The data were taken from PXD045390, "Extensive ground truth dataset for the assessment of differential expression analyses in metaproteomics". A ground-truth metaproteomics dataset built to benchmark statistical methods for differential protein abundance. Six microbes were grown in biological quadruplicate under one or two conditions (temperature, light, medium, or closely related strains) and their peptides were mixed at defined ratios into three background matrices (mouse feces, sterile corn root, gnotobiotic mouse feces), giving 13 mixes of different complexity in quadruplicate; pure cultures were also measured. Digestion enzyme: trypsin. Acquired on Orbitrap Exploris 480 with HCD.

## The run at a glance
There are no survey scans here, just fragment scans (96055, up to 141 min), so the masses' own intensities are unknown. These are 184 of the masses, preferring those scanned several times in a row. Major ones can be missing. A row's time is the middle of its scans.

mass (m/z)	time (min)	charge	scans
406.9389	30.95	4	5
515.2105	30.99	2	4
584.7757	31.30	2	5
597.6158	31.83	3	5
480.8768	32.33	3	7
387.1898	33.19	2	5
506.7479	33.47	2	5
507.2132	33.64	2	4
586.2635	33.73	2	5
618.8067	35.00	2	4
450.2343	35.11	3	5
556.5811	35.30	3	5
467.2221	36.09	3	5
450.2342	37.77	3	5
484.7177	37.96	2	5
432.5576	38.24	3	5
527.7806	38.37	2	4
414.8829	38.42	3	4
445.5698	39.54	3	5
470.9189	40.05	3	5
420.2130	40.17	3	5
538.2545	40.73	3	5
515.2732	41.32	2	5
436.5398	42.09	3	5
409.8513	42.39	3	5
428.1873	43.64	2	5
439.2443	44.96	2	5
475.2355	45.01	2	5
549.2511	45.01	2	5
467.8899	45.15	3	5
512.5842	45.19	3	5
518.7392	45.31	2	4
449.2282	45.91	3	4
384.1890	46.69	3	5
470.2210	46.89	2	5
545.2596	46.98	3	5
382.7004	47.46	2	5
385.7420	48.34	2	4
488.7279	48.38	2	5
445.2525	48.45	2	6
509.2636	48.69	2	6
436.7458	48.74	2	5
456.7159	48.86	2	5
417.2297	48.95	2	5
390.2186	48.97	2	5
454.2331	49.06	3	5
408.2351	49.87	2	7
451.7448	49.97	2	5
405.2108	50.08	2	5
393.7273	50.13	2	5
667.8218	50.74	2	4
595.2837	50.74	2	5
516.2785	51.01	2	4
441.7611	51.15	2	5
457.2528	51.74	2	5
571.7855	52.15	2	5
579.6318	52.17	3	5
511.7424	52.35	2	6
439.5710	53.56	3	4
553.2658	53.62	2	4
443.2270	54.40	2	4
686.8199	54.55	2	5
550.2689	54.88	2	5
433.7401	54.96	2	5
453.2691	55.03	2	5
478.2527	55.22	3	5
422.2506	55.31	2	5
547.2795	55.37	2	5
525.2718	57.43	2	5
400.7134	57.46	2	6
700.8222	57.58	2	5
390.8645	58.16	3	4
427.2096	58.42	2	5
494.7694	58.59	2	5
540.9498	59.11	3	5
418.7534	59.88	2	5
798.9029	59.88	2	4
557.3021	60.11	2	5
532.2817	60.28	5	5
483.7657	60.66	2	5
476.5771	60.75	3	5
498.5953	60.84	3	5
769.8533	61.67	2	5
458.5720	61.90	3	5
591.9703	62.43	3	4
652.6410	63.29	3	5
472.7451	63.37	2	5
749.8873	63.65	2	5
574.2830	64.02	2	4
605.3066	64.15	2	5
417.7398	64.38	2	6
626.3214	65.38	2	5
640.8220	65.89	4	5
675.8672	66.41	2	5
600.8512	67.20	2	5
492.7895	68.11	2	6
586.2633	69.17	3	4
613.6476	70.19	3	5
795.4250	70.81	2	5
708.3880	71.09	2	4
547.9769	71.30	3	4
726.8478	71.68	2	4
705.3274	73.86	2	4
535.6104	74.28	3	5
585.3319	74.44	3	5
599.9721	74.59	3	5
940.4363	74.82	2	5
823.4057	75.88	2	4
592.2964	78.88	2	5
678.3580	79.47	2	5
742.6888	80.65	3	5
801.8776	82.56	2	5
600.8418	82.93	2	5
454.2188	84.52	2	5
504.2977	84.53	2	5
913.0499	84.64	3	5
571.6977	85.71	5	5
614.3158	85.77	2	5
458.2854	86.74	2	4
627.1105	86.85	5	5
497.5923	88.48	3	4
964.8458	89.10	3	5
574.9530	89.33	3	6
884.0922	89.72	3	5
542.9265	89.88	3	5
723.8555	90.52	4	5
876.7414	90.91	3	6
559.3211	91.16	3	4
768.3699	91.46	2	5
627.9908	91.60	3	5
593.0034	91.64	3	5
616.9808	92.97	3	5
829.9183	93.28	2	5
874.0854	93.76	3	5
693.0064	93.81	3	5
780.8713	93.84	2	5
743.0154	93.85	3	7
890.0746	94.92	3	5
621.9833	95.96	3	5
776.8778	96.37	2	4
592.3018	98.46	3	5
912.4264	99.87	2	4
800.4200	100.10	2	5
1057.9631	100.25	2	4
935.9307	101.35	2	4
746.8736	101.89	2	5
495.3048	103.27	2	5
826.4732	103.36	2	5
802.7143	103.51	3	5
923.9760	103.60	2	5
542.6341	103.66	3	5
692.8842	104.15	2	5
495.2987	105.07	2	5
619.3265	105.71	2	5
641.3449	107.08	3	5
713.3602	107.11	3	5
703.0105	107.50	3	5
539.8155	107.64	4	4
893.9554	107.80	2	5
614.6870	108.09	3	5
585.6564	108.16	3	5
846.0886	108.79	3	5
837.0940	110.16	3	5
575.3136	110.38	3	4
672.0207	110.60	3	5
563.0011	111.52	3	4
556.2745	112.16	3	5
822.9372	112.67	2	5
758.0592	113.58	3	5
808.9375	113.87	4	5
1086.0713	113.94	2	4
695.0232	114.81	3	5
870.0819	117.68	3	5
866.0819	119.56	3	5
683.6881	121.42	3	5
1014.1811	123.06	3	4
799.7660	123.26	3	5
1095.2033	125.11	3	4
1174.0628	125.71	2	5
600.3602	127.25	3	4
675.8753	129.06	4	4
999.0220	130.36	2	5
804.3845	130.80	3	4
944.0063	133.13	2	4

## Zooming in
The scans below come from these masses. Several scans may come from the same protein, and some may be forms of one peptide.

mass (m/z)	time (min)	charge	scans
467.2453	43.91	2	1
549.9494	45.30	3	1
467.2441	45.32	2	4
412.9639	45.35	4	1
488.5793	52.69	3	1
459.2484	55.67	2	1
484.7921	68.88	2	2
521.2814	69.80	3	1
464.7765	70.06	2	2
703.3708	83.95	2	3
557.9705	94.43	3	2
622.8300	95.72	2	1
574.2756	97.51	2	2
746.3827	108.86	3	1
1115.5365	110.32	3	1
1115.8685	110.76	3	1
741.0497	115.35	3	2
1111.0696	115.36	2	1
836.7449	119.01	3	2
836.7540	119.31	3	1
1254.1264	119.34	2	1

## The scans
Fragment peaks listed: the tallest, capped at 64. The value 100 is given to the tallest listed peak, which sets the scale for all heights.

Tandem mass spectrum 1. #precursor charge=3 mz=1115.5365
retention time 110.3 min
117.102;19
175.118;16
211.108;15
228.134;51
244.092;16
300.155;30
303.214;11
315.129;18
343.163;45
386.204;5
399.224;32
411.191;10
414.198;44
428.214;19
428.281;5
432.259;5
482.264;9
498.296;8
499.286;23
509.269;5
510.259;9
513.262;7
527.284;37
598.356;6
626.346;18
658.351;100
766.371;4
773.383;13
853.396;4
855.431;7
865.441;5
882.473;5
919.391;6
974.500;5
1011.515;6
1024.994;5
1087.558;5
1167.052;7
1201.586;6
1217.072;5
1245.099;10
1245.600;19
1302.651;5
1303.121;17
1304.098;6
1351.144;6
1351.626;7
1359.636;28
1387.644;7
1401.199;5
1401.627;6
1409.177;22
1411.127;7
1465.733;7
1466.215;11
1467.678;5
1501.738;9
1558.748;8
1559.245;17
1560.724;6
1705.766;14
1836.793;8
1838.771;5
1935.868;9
Labelled peaks:
175.118 → y1
303.214 → y2
432.259 → y3
658.351 → y5
773.383 → y6
1087.558 → y9
1201.586 → y10
1387.644 → y12
1705.766 → y15
1836.793 → y16
1935.868 → y17
1167.052 → y21^2
1245.099 → y23^2
1359.636 → y25^2
1409.177 → y26^2
1558.748 → y29^2
228.134 → b2
343.163 → b3
414.198 → b4
527.284 → b5
626.346 → b6
855.431 → b8
1011.515 → b10
211.108 → b2-NH3
509.269 → b5-H2O
510.259 → b5-NH3
386.204 → a4
499.286 → a5
598.356 → a6
244.092 → internal QD
300.155 → internal DAL
315.129 → internal QDA
399.224 → internal DALV
428.214 → internal QDAL
1245.600 → y23^2+i
1559.245 → y29^2+i
Candidate peptides:
1. VQDALVNDGVNGLIVMGTC(+57.02)GENNSLDPEEKR via the M+1 peak, very strong

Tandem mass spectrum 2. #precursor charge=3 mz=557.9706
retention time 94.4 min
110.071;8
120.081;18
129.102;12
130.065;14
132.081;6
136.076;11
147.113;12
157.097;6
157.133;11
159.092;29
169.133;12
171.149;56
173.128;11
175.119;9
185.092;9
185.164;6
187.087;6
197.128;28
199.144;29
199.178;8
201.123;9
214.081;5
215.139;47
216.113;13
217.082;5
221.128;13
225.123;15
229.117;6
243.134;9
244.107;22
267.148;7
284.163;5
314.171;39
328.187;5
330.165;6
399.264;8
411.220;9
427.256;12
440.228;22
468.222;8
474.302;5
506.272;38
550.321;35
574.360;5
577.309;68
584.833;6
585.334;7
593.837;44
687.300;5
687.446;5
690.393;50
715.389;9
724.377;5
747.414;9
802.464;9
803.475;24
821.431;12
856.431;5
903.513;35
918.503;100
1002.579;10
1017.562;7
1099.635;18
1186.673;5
Labelled peaks:
147.113 → y1
574.360 → y5
687.446 → y6
802.464 → y7
903.513 → y8
1002.579 → y9
1099.635 → y10
550.321 → y10^2
1186.673 → y11
593.837 → y11^2
715.389 → y13^2
243.134 → b2
129.102 → y1-H2O
584.833 → y11-H2O^2
225.123 → b2-H2O
468.222 → b4-H2O
215.139 → a2
284.163 → internal SPV
330.165 → internal TDL
159.092 → imm(W)
585.334 → y11-H2O^2+i
Candidate peptides:
1. ELGWSPVTDLKEGLK, very strong

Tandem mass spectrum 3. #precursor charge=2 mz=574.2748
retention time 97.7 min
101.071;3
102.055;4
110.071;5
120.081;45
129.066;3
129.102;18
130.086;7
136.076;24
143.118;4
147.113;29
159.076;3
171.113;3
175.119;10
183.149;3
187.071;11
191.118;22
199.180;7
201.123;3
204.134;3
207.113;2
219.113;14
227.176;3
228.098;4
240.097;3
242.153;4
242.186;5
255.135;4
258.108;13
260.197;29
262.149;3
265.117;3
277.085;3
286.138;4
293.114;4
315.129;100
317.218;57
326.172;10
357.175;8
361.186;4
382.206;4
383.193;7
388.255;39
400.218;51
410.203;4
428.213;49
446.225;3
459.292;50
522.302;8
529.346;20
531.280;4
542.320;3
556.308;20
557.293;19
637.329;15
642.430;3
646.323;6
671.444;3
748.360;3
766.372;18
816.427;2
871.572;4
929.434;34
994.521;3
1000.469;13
Labelled peaks:
175.119 → y1
262.149 → y2
522.302 → y4
637.329 → y5
766.372 → y6
929.434 → y7
1000.469 → y8
219.113 → b2
748.360 → y6-H2O
191.118 → a2
102.055 → imm(E)
120.081 → imm(F)
136.076 → imm(Y)
Candidate peptides:
1. FAYEDFLSR, very strong

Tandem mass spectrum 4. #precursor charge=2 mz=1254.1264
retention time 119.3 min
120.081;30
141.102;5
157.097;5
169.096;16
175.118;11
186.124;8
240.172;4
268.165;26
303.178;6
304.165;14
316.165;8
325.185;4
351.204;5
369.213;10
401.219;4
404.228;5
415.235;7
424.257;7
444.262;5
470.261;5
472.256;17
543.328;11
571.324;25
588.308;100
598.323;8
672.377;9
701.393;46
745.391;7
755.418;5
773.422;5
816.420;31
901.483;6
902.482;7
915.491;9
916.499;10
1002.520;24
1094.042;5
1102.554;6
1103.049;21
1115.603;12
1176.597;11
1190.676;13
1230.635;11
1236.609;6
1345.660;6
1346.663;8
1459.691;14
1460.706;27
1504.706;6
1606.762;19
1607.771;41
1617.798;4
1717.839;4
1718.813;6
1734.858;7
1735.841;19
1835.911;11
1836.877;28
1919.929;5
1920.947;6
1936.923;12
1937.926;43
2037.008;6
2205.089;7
Labelled peaks:
175.118 → y1
303.178 → y2
404.228 → y3
588.308 → y5
701.393 → y6
816.420 → y7
915.491 → y8
1002.520 → y9
1115.603 → y10
1230.635 → y11
1345.660 → y12
1459.691 → y13
1606.762 → y14
1734.858 → y15
1936.923 → y17
1102.554 → y20^2
157.097 → b2
304.165 → b3
401.219 → b4
472.256 → b5
571.324 → b6
672.377 → b7
773.422 → b8
901.483 → b9
1919.929 → b18
2205.089 → b21
1094.042 → y20-NH3^2
755.418 → b8-H2O
444.262 → a5
543.328 → a6
141.102 → internal PA-CO
169.096 → internal PA
268.165 → internal PAV
316.165 → internal FPA
369.213 → internal PAVT
415.235 → internal VFPA
470.261 → internal PAVTT
598.323 → internal PAVTTQ
120.081 → imm(F)
902.482 → b9+i
916.499 → y8+i
1346.663 → y12+i
1920.947 → b18+i
Candidate peptides:
1. GVFPAVTTQFNDDLSVDLPSTQR, very strong

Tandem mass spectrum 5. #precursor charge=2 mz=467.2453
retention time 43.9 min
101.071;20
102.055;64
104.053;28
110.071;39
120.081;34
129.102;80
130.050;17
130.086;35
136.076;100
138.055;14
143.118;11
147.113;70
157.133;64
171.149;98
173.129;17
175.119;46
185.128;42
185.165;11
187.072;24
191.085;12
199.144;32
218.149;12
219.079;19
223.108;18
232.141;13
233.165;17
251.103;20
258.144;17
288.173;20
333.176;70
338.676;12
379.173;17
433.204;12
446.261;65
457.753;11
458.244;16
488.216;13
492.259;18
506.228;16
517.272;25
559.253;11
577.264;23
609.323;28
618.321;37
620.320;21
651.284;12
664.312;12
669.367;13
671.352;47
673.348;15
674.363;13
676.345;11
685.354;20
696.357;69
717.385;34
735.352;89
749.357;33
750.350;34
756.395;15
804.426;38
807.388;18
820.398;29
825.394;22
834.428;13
Labelled peaks:
175.119 → y1
232.141 → y2
379.173 → y3
492.259 → y4
620.320 → y5
749.357 → y6
820.398 → y7
185.128 → b2
756.395 → y7-CH4SO
157.133 → a2
458.244 → prec-H2O^2
101.071 → imm(Q)
102.055 → imm(E)
104.053 → imm(M)
Candidate peptides:
1. LAEQIM(+15.99)GR, very strong
Likely co-fragmented peptide: M(+15.99)KETAESYLGEK [z=3] - y1 147.113, y3 333.176, y4 446.261, b4 506.228, b5 577.264, y5 609.323, y6 696.357, y7 825.394

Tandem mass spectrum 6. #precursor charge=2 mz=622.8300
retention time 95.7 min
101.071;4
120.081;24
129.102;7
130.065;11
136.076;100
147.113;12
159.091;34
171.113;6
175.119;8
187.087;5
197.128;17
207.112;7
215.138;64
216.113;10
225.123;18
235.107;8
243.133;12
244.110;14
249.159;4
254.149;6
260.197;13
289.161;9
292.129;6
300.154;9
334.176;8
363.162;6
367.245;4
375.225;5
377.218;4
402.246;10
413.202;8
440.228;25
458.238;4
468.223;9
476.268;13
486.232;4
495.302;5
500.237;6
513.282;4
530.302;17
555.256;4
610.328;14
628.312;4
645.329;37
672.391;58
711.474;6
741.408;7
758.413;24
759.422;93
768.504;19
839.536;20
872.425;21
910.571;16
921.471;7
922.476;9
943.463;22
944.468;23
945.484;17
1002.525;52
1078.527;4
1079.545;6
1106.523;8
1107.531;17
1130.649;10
Compared with scan 2, this peptide measures about 427.24 Da lighter. The peaks in common include that scan's b2 and y1. Shifted by that mass: that scan's y6 to 260.197 (y2 here), y7 to 375.225 (y3 here), y8 to 476.268 (y4 here), y10 to 672.391 (y6 here), y11 to 759.422 (y7 here).
Labelled peaks:
147.113 → y1
260.197 → y2
375.225 → y3
476.268 → y4
672.391 → y6
759.422 → y7
1002.525 → y9
243.133 → b2
300.154 → b3
486.232 → b4
129.102 → y1-H2O
741.408 → y7-H2O
225.123 → b2-H2O
468.223 → b4-H2O
555.256 → b5-H2O
215.138 → a2
458.238 → a4
413.202 → internal PVTD
159.091 → imm(W)
Candidate peptides:
1. ELGWSPVTDLK, very strong
Likely co-fragmented peptide: RPIQDFDAYLDQLNR [z=3] - y1 175.119, y2 289.161, b3 367.245, y3 402.246, b4 495.302, y4 530.302, b5 610.328, y5 645.329, y6 758.413, b7 872.425, y7 921.471, b8 943.463, b9 1106.523

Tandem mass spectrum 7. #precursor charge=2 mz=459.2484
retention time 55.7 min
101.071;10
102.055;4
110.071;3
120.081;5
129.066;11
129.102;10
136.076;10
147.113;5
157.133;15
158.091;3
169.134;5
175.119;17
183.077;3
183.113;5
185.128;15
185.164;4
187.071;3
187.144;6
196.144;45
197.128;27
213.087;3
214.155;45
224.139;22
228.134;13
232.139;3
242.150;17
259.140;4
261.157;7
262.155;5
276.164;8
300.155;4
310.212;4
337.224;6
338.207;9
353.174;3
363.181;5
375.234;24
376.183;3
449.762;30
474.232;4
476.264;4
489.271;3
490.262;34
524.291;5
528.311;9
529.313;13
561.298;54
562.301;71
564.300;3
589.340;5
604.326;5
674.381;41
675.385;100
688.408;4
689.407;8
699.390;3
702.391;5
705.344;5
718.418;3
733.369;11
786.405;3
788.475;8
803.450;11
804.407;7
Relative to scan 5, this peptide measures about 15.99 Da lighter. Shared peaks include scan 5's b2, y1 and y2. Moved by the same mass: scan 5's y3 to 363.181, y4 to 476.264, y5 to 604.326, y6 to 733.369, y7 to 804.407.
Labelled peaks:
175.119 → y1
232.139 → y2
363.181 → y3
476.264 → y4
604.326 → y5
733.369 → y6
804.407 → y7
185.128 → b2
158.091 → y1-NH3
157.133 → a2
101.071 → imm(Q)
102.055 → imm(E)
Candidate peptides:
1. LAEQIMGR, strong
Likely co-fragmented peptide: QIIADVTR [z=2] - b2 242.150, y2 276.164, y3 375.234, y4 490.262, y5 561.298, y6 674.381

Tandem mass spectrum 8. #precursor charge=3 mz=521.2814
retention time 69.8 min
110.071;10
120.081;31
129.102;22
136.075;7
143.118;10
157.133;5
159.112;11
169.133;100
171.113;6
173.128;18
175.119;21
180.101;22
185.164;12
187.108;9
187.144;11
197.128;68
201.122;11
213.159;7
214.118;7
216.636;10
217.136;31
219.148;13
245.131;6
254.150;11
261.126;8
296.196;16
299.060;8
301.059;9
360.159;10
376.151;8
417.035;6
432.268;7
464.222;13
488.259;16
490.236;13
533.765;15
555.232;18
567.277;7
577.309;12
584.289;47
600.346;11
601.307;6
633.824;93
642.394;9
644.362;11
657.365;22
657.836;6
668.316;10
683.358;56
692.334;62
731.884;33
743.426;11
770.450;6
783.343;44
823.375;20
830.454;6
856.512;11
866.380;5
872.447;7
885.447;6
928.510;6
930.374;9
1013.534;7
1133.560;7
Labelled peaks:
175.119 → y1
432.268 → y3
216.636 → y3^2
533.765 → y9^2
584.289 → y10^2
633.824 → y11^2
683.358 → y12^2
731.884 → y13^2
488.259 → y13^3
197.128 → b2
296.196 → b3
169.133 → a2
159.112 → internal VS-CO
173.128 → internal VT-CO
187.108 → internal VS
201.122 → internal VT
120.081 → imm(F)
Candidate peptides:
1. VPVVTGVSEFDTRR, very strong
Likely co-fragmented peptide: LM(+15.99)DIGC(+57.02)YR [z=2] - b2 261.126, b3 376.151, y4 555.232, y5 668.316, y6 783.343, y7 930.374

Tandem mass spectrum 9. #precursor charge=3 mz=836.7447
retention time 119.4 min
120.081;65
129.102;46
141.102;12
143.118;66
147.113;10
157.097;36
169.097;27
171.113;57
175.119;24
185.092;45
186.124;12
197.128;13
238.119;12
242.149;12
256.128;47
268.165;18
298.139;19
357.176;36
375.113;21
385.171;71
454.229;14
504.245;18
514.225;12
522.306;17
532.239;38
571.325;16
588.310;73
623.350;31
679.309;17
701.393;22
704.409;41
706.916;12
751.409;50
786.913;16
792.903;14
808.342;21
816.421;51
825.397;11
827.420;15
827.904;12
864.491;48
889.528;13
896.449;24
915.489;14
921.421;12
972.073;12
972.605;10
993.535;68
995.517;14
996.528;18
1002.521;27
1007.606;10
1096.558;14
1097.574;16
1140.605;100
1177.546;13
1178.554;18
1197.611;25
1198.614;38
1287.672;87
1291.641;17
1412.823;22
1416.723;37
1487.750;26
Compared with scan 4, this peptide measures about 0.97 Da heavier. Shared peaks include that scan's b2, b6, y1, y5, y6, y7, y8 and y9.
Labelled peaks:
175.119 → y1
588.310 → y5
701.393 → y6
816.421 → y7
915.489 → y8
1002.521 → y9
157.097 → b2
571.325 → b6
129.102 → a2
268.165 → internal PAV
120.081 → imm(F)
Candidate peptides:
1. GVFPAVTTQFN(+0.98)DDLSVDLPSTQR, moderate
2. GVFPAVTTQ(+0.98)FNDDLSVDLPSTQR, very weak
3. GVFPAVTTQFNDDLSVDLPSTQR via the M+1 peak, very weak
The extra dalton could be deamidation or an isotope peak.

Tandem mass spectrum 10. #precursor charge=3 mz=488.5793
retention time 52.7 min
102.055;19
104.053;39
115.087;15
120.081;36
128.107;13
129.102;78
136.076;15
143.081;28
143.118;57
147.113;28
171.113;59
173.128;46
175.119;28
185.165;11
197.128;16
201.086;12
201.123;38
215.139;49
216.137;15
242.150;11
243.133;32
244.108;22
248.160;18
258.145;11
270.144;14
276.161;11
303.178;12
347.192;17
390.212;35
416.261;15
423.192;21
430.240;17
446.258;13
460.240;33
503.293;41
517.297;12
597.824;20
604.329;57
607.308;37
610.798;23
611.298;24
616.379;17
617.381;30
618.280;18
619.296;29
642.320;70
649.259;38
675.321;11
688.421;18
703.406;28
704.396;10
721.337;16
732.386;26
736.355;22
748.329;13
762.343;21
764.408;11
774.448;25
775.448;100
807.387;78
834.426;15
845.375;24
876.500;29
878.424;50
Labelled peaks:
175.119 → y1
430.240 → y4
642.320 → y6
610.798 → y11^2
675.321 → y12^2
243.133 → b2
215.139 → a2
102.055 → imm(E)
120.081 → imm(F)
611.298 → y11^2+i
Candidate peptides:
1. IEFDTSKPDGTPR via the M+1 peak, moderate

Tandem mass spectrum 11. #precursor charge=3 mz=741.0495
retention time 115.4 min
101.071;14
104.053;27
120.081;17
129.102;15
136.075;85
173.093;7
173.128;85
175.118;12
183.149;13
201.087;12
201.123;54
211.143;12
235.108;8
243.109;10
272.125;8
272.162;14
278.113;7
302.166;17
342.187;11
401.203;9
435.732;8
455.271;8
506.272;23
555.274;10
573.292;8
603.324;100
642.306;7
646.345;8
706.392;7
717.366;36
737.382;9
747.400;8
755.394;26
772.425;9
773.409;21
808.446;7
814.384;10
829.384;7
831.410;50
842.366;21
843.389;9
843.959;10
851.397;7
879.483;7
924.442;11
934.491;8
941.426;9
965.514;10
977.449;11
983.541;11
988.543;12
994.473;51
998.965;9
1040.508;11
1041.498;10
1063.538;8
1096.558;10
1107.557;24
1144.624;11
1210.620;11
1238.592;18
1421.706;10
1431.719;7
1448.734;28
Labelled peaks:
175.118 → y1
506.272 → y4
603.324 → y5
302.166 → y5^2
717.366 → y6
831.410 → y7
994.473 → y8
1107.557 → y9
1238.592 → y10
1448.734 → y12
201.123 → b2
272.162 → b3
401.203 → b4
573.292 → b6
773.409 → b8
983.541 → b10
814.384 → y7-NH3
977.449 → y8-NH3
1431.719 → y12-NH3
555.274 → b6-H2O
642.306 → b7-H2O
755.394 → b8-H2O
173.128 → a2
173.093 → internal AT
183.149 → internal LP-CO
201.087 → internal AE
211.143 → internal LP
235.108 → internal AY
272.125 → internal AEA
278.113 → internal YN
455.271 → internal LPIM
104.053 → imm(M)
136.075 → imm(Y)
Candidate peptides:
1. TVAEATSLPIMLYNNPPAYR, very strong
Likely co-fragmented peptide: NQIDQGADVVYAAAGATGLGVLQTAADNKK [z=4] - b2 243.109, y7 747.400, b8 842.366, b9 941.426, y9 988.543, y11 1144.624

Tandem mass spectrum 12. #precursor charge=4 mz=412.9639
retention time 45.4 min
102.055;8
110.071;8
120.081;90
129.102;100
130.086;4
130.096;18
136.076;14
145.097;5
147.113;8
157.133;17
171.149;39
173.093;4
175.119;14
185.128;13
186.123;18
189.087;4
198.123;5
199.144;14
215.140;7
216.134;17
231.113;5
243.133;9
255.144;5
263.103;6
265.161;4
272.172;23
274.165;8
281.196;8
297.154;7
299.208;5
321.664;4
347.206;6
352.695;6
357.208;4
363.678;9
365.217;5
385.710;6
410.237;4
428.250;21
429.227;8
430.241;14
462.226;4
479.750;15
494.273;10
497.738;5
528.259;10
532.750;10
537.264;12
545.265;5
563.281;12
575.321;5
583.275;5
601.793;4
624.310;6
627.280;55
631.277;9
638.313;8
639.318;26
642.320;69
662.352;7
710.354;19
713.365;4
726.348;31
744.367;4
Labelled peaks:
175.119 → y1
272.172 → y2
430.241 → y4
545.265 → y5
642.320 → y6
321.664 → y6^2
385.710 → y7^2
429.227 → y8^2
479.750 → y9^2
537.264 → y10^2
186.123 → b2
299.208 → b3
428.250 → b4
575.321 → b5
638.313 → b12^2
255.144 → y2-NH3
624.310 → y6-H2O
528.259 → y10-H2O^2
601.793 → y11-H2O^2
281.196 → b3-H2O
410.237 → b4-H2O
102.055 → imm(E)
120.081 → imm(F)
Candidate peptides:
1. GKIEFDTSKPDGTPR via the M+1 peak, very strong

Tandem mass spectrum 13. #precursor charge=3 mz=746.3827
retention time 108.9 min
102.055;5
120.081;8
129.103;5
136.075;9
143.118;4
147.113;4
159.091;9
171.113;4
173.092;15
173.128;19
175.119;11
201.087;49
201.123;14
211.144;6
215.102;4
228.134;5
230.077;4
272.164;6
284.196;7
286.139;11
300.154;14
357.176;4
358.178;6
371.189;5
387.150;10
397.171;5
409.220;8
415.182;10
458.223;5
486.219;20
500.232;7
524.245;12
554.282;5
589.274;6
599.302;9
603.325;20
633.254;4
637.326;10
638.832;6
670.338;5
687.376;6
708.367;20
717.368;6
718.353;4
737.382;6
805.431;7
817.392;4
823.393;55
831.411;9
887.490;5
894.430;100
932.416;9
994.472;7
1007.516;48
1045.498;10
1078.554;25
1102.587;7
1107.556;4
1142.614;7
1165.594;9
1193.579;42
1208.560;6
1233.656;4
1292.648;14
Against scan 11, the neutral mass is about 16.00 Da heavier. Shared peaks include scan 11's b2, b3, y1, y5, y6, y7, y8 and y9.
Labelled peaks:
175.119 → y1
409.220 → y3
603.325 → y5
717.368 → y6
831.411 → y7
994.472 → y8
1107.556 → y9
554.282 → y9^2
201.123 → b2
272.164 → b3
173.128 → a2
102.055 → imm(E)
136.075 → imm(Y)
Candidate peptides:
1. TVAEATSLPIM(+15.99)LYNNPPAYR, strong
Likely co-fragmented peptide: AEVDALADALDYAR [z=2] - b2 201.087, b3 300.154, b4 415.182, b5 486.219, y4 524.245, b6 599.302, y5 637.326, b7 670.338, y6 708.367, y7 823.393, y8 894.430, y9 1007.516, y10 1078.554, y11 1193.579, y12 1292.648

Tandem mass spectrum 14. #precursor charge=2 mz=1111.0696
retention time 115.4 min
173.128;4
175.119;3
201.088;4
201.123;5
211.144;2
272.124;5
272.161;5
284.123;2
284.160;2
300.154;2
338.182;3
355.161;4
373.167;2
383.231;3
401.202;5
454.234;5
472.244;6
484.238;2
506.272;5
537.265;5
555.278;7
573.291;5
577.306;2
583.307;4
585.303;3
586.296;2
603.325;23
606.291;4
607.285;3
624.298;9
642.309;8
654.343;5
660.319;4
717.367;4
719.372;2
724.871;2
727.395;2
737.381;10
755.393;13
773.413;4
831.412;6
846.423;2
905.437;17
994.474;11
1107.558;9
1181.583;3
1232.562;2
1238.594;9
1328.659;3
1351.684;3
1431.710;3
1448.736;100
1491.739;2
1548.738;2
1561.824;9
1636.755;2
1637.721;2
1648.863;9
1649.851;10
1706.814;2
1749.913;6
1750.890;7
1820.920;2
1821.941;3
The same neutral mass as scan 11, in a different charge state and at about the same time. Shared peaks include scan 11's y4, y5, y6, y7, y8, y9, y10 and y12.
Labelled peaks:
175.119 → y1
338.182 → y2
506.272 → y4
603.325 → y5
717.367 → y6
831.412 → y7
994.474 → y8
1107.558 → y9
1238.594 → y10
1351.684 → y11
1448.736 → y12
724.871 → y12^2
1561.824 → y13
1648.863 → y14
1749.913 → y15
1820.920 → y16
201.123 → b2
272.161 → b3
401.202 → b4
472.244 → b5
573.291 → b6
660.319 → b7
773.413 → b8
586.296 → y5-NH3
1431.710 → y12-NH3
454.234 → b5-H2O
555.278 → b6-H2O
642.309 → b7-H2O
755.393 → b8-H2O
173.128 → a2
201.088 → internal AE
211.144 → internal LP
272.124 → internal AEA
300.154 → internal VAE
Candidate peptides:
1. TVAEATSLPIMLYNNPPAYR, very strong

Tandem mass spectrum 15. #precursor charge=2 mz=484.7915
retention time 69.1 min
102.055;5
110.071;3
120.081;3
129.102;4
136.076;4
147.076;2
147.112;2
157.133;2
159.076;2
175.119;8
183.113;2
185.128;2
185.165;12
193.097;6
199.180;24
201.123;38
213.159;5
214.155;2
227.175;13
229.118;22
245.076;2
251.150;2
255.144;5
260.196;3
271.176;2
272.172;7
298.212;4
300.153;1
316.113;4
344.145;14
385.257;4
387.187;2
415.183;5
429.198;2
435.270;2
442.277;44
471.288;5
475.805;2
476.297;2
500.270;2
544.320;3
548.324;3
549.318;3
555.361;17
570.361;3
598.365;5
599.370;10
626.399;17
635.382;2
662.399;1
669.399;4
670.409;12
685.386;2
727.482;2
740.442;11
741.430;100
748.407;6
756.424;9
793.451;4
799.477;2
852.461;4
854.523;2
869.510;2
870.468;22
Labelled peaks:
147.112 → y1
260.196 → y2
471.288 → y4
570.361 → y5
685.386 → y6
756.424 → y7
869.510 → y8
213.159 → b2
129.102 → y1-H2O
185.165 → a2
Candidate peptides:
1. VLADVPNIK, strong
Likely co-fragmented peptide: VEDALGLPR [z=2] - y1 175.119, b2 229.118, y2 272.172, b3 344.145, y3 385.257, b4 415.183, y4 442.277, y5 555.361, y6 626.399, y8 870.468

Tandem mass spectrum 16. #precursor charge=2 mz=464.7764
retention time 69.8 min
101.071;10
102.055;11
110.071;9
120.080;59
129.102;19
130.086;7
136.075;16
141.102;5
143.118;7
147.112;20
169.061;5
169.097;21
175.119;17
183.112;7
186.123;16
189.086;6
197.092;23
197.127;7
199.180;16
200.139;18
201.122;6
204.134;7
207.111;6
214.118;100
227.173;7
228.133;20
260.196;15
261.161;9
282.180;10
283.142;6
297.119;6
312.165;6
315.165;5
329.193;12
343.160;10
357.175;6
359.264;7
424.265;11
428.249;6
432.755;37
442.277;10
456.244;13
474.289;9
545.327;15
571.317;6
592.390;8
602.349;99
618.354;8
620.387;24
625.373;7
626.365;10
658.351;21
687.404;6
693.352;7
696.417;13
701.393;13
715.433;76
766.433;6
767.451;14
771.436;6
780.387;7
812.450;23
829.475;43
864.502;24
Labelled peaks:
147.112 → y1
260.196 → y2
359.264 → y3
474.289 → y4
545.327 → y5
602.349 → y6
715.433 → y7
829.475 → y8
214.118 → b2
129.102 → y1-H2O
130.086 → y1-NH3
812.450 → y8-NH3
197.092 → b2-NH3
186.123 → a2
343.160 → internal GADV
357.175 → internal IGAD
Candidate peptides:
1. VNIGADVLK, very strong
Likely co-fragmented peptide: GGILSTPAASHIIR [z=3] - y1 175.119, b3 228.133, b5 428.249, y5 625.373, y6 696.417, y7 767.451, y8 864.502

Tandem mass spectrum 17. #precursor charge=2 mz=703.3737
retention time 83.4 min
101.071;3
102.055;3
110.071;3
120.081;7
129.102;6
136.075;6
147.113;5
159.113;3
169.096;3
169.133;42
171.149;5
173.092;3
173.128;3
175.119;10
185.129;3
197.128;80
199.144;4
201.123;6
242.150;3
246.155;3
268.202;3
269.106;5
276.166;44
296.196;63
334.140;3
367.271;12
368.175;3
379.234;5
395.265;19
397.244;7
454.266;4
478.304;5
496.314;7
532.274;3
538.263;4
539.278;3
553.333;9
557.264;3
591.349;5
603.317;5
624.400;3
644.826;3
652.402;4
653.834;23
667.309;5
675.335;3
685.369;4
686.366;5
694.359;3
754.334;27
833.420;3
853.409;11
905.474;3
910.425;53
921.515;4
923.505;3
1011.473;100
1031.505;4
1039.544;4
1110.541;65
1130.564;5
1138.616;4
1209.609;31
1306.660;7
Compared with scan 8, the neutral mass is about 156.09 Da lighter. The peaks in common include that scan's b2, b3 and y1. Moved by the same mass, divided by the ion's charge: scan 8's y13^2 to 653.834 (y12^2 here).
Labelled peaks:
175.119 → y1
276.166 → y2
538.263 → y4
667.309 → y5
754.334 → y6
853.409 → y7
910.425 → y8
1011.473 → y9
1110.541 → y10
1209.609 → y11
1306.660 → y12
653.834 → y12^2
197.128 → b2
296.196 → b3
395.265 → b4
496.314 → b5
553.333 → b6
652.402 → b7
1130.564 → b11
644.826 → y12-H2O^2
478.304 → b5-H2O
169.133 → a2
268.202 → a3
367.271 → a4
694.359 → prec-H2O^2
171.149 → internal VV-CO
173.128 → internal VT-CO
199.144 → internal VV
201.123 → internal VT
397.244 → internal PVVT
454.266 → internal PVVTG
102.055 → imm(E)
120.081 → imm(F)
Candidate peptides:
1. VPVVTGVSEFDTR, very strong

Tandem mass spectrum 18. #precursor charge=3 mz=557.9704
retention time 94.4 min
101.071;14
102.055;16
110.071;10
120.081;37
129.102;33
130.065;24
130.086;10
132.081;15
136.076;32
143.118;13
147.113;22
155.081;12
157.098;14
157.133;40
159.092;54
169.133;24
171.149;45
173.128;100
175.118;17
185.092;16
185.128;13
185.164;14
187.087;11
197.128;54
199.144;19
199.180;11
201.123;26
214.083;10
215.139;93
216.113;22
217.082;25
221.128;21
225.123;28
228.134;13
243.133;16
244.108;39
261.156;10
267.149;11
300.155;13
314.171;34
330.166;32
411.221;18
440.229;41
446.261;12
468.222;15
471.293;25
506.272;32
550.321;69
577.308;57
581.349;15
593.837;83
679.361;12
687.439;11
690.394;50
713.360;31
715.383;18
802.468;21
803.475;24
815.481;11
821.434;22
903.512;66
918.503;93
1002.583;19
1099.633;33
The same precursor as scan 2 and at about the same time. Recurring here: that scan's y6, y7, y8, y9, y10, y10^2, y11^2 and y13^2.
Labelled peaks:
147.113 → y1
446.261 → y4
687.439 → y6
802.468 → y7
903.512 → y8
1002.583 → y9
1099.633 → y10
550.321 → y10^2
593.837 → y11^2
715.383 → y13^2
243.133 → b2
300.155 → b3
129.102 → y1-H2O
130.086 → y1-NH3
225.123 → b2-H2O
468.222 → b4-H2O
102.055 → a1
215.139 → a2
330.166 → internal TDL
159.092 → imm(W)
Candidate peptides:
1. ELGWSPVTDLKEGLK, very strong

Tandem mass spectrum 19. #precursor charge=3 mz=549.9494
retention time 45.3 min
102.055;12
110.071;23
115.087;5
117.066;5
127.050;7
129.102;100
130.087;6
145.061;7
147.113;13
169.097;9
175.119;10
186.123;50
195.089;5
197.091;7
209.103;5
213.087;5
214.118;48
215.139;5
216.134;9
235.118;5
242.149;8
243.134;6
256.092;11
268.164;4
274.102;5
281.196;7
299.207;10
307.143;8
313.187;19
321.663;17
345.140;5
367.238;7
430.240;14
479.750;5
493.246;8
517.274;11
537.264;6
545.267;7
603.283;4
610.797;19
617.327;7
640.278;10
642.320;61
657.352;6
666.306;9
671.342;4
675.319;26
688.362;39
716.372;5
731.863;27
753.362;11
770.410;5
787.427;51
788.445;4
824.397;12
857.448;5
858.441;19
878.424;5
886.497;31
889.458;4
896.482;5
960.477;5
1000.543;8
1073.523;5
Labelled peaks:
175.119 → y1
430.240 → y4
545.267 → y5
642.320 → y6
321.663 → y6^2
770.410 → y7
857.448 → y8
479.750 → y9^2
1073.523 → y10
537.264 → y10^2
610.797 → y11^2
675.319 → y12^2
731.863 → y13^2
186.123 → b2
299.207 → b3
878.424 → b8
169.097 → b2-NH3
281.196 → b3-H2O
313.187 → internal SKP
102.055 → imm(E)
Candidate peptides:
1. GKIEFDTSKPDGTPR, very strong
Likely co-fragmented peptide: GSEALM(+15.99)SVC(+57.02)K [z=2] - b2 145.061, y1 147.113, b3 274.102, y2 307.143, b4 345.140, y4 493.246, y5 640.278, y6 753.362, y7 824.397

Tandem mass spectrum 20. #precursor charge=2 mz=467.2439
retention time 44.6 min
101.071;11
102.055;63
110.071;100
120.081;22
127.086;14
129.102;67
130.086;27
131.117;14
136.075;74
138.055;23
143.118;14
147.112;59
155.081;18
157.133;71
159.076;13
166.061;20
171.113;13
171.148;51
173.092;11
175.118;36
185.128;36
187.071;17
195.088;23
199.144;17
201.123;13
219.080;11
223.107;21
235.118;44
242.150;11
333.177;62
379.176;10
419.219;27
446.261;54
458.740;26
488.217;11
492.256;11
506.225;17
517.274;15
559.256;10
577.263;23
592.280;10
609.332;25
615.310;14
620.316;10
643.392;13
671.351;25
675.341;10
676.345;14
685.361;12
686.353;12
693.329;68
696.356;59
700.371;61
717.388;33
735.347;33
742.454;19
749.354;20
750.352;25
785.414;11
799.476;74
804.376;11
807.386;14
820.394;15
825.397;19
Same precursor as scan 5. The peaks in common include scan 5's b2, y1, y3, y4, y5, y6 and y7.
Labelled peaks:
175.118 → y1
379.176 → y3
492.256 → y4
620.316 → y5
749.354 → y6
820.394 → y7
185.128 → b2
685.361 → y6-CH4SO
157.133 → a2
101.071 → imm(Q)
102.055 → imm(E)
Candidate peptides:
1. LAEQIM(+15.99)GR, strong
Likely co-fragmented peptide: M(+15.99)KETAESYLGEK [z=3] - y1 147.112, y3 333.177, y4 446.261, b4 506.225, b5 577.263, y6 696.356, y7 825.397

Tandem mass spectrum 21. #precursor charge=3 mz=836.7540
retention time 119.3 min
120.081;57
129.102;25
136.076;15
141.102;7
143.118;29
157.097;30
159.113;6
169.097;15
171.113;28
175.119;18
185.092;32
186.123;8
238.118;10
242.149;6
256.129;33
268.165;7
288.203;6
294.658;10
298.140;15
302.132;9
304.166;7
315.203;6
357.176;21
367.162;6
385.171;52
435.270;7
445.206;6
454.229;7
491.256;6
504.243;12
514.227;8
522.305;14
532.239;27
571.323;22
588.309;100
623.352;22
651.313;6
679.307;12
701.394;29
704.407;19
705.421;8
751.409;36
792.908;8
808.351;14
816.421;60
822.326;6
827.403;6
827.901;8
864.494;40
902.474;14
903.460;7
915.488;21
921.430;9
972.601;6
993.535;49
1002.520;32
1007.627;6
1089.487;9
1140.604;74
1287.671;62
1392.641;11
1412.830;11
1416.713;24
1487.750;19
Labelled peaks:
175.119 → y1
491.256 → y4
588.309 → y5
294.658 → y5^2
701.394 → y6
816.421 → y7
915.488 → y8
1002.520 → y9
157.097 → b2
304.166 → b3
571.323 → b6
1392.641 → b13
129.102 → a2
268.165 → internal PAV
302.132 → internal SVD
120.081 → imm(F)
Candidate peptides:
1. GVFPAVTTQFNDDLSVDLPSTQR via the M+1 peak, very strong

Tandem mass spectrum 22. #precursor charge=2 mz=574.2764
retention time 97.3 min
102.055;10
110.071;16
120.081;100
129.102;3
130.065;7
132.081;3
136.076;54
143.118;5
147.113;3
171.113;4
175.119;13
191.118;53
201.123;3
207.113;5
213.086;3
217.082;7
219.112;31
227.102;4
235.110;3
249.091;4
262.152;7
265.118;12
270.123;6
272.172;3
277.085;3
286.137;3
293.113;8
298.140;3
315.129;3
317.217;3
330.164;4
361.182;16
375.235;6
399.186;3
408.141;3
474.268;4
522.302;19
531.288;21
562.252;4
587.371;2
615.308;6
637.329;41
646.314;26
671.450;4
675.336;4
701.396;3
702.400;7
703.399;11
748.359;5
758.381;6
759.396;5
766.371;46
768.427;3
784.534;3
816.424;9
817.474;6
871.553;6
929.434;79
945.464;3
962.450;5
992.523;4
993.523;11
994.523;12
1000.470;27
Same precursor as scan 3 and at about the same time. Recurring here: that scan's b2, y1, y2, y4, y5, y6, y7 and y8.
Labelled peaks:
175.119 → y1
262.152 → y2
375.235 → y3
522.302 → y4
637.329 → y5
766.371 → y6
929.434 → y7
1000.470 → y8
219.112 → b2
748.359 → y6-H2O
191.118 → a2
201.123 → internal LS
207.113 → internal AY-CO
235.110 → internal AY
265.118 → internal YE-CO
293.113 → internal YE
408.141 → internal YED
102.055 → imm(E)
120.081 → imm(F)
136.076 → imm(Y)
Candidate peptides:
1. FAYEDFLSR, very strong

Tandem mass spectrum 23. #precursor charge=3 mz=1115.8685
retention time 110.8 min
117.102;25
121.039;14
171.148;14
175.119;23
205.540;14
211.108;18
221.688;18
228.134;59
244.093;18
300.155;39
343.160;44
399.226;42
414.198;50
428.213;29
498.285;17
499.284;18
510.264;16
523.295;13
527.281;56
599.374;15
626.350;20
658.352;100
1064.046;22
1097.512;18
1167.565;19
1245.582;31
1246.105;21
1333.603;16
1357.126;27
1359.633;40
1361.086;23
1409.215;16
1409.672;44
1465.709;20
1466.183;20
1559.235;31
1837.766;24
Labelled peaks:
175.119 → y1
658.352 → y5
1837.766 → y16
1245.582 → y23^2
1466.183 → y27^2
1559.235 → y29^2
228.134 → b2
343.160 → b3
414.198 → b4
527.281 → b5
626.350 → b6
211.108 → b2-NH3
499.284 → a5
244.093 → internal QD
300.155 → internal DAL
399.226 → internal DALV
428.213 → internal QDAL
Candidate peptides:
1. VQDALVNDGVNGLIVMGTC(+57.02)GEN(+0.98)NSLDPEEKR via the M+1 peak, weak
2. VQDALVNDGVNGLIVMGTC(+57.02)GENN(+0.98)SLDPEEKR via the M+1 peak, very weak
3. VQDALVNDGVN(+0.98)GLIVMGTC(+57.02)GENNSLDPEEKR via the M+1 peak, very weak

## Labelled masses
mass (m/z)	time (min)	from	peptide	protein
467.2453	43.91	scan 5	LAEQIM(+15.99)GR	Dihydrodipicolinate synthase (Q1M7N5)
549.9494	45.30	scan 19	GKIEFDTSKPDGTPR	fcl
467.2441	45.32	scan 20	LAEQIM(+15.99)GR	Dihydrodipicolinate synthase (Q1M7N5)
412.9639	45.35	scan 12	GKIEFDTSKPDGTPR via the M+1 peak	fcl
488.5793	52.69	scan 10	IEFDTSKPDGTPR via the M+1 peak (uncertain)	fcl, if the peptide is right
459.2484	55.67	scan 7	LAEQIMGR	Dihydrodipicolinate synthase (Q1M7N5)
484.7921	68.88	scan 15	VLADVPNIK	Dihydrodipicolinate synthase (Q1M7N5)
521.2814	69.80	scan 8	VPVVTGVSEFDTRR	Dihydrodipicolinate synthase (Q1M7N5)
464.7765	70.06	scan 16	VNIGADVLK	Dihydrodipicolinate synthase (Q1M7N5)
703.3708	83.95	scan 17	VPVVTGVSEFDTR	Dihydrodipicolinate synthase (Q1M7N5)
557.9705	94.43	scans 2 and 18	ELGWSPVTDLKEGLK	fcl
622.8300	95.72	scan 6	ELGWSPVTDLK	fcl
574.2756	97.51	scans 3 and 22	FAYEDFLSR	fcl
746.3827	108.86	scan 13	TVAEATSLPIM(+15.99)LYNNPPAYR	Dihydrodipicolinate synthase (Q1M7N5)
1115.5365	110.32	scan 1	VQDALVNDGVNGLIVMGTC(+57.02)GENNSLDPEEKR via the M+1 peak	Dihydrodipicolinate synthase (Q1M7N5)
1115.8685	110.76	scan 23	VQDALVNDGVNGLIVMGTC(+57.02)GEN(+0.98)NSLDPEEKR via the M+1 peak (uncertain)	Dihydrodipicolinate synthase (Q1M7N5)
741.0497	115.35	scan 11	TVAEATSLPIMLYNNPPAYR	Dihydrodipicolinate synthase (Q1M7N5)
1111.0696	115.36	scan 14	TVAEATSLPIMLYNNPPAYR	Dihydrodipicolinate synthase (Q1M7N5)
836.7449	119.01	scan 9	GVFPAVTTQFN(+0.98)DDLSVDLPSTQR (uncertain)	Dihydrodipicolinate synthase (Q1M7N5)
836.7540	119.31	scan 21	GVFPAVTTQFNDDLSVDLPSTQR via the M+1 peak	Dihydrodipicolinate synthase (Q1M7N5)
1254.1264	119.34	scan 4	GVFPAVTTQFNDDLSVDLPSTQR	Dihydrodipicolinate synthase (Q1M7N5)

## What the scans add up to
- Scans 1, 4, 5, 7, 8, 9, 11, 13, 14, 15, 16, 17, 20, 21 and 23: 8 peptides of Dihydrodipicolinate synthase (pRL100268, Q1M7N5, Rhizobium johnstonii). These scans cover residues 7-60, 74-87, 124-161 and 257-264 of its 303 residues.
- Scans 2, 3, 6, 12, 18, 19 and 22: 4 peptides of GDP-L-fucose synthase (fcl, Q1ML33, Rhizobium johnstonii). These scans cover residues 275-289 and 299-322 of its 326 residues. Scan 10 may belong here too.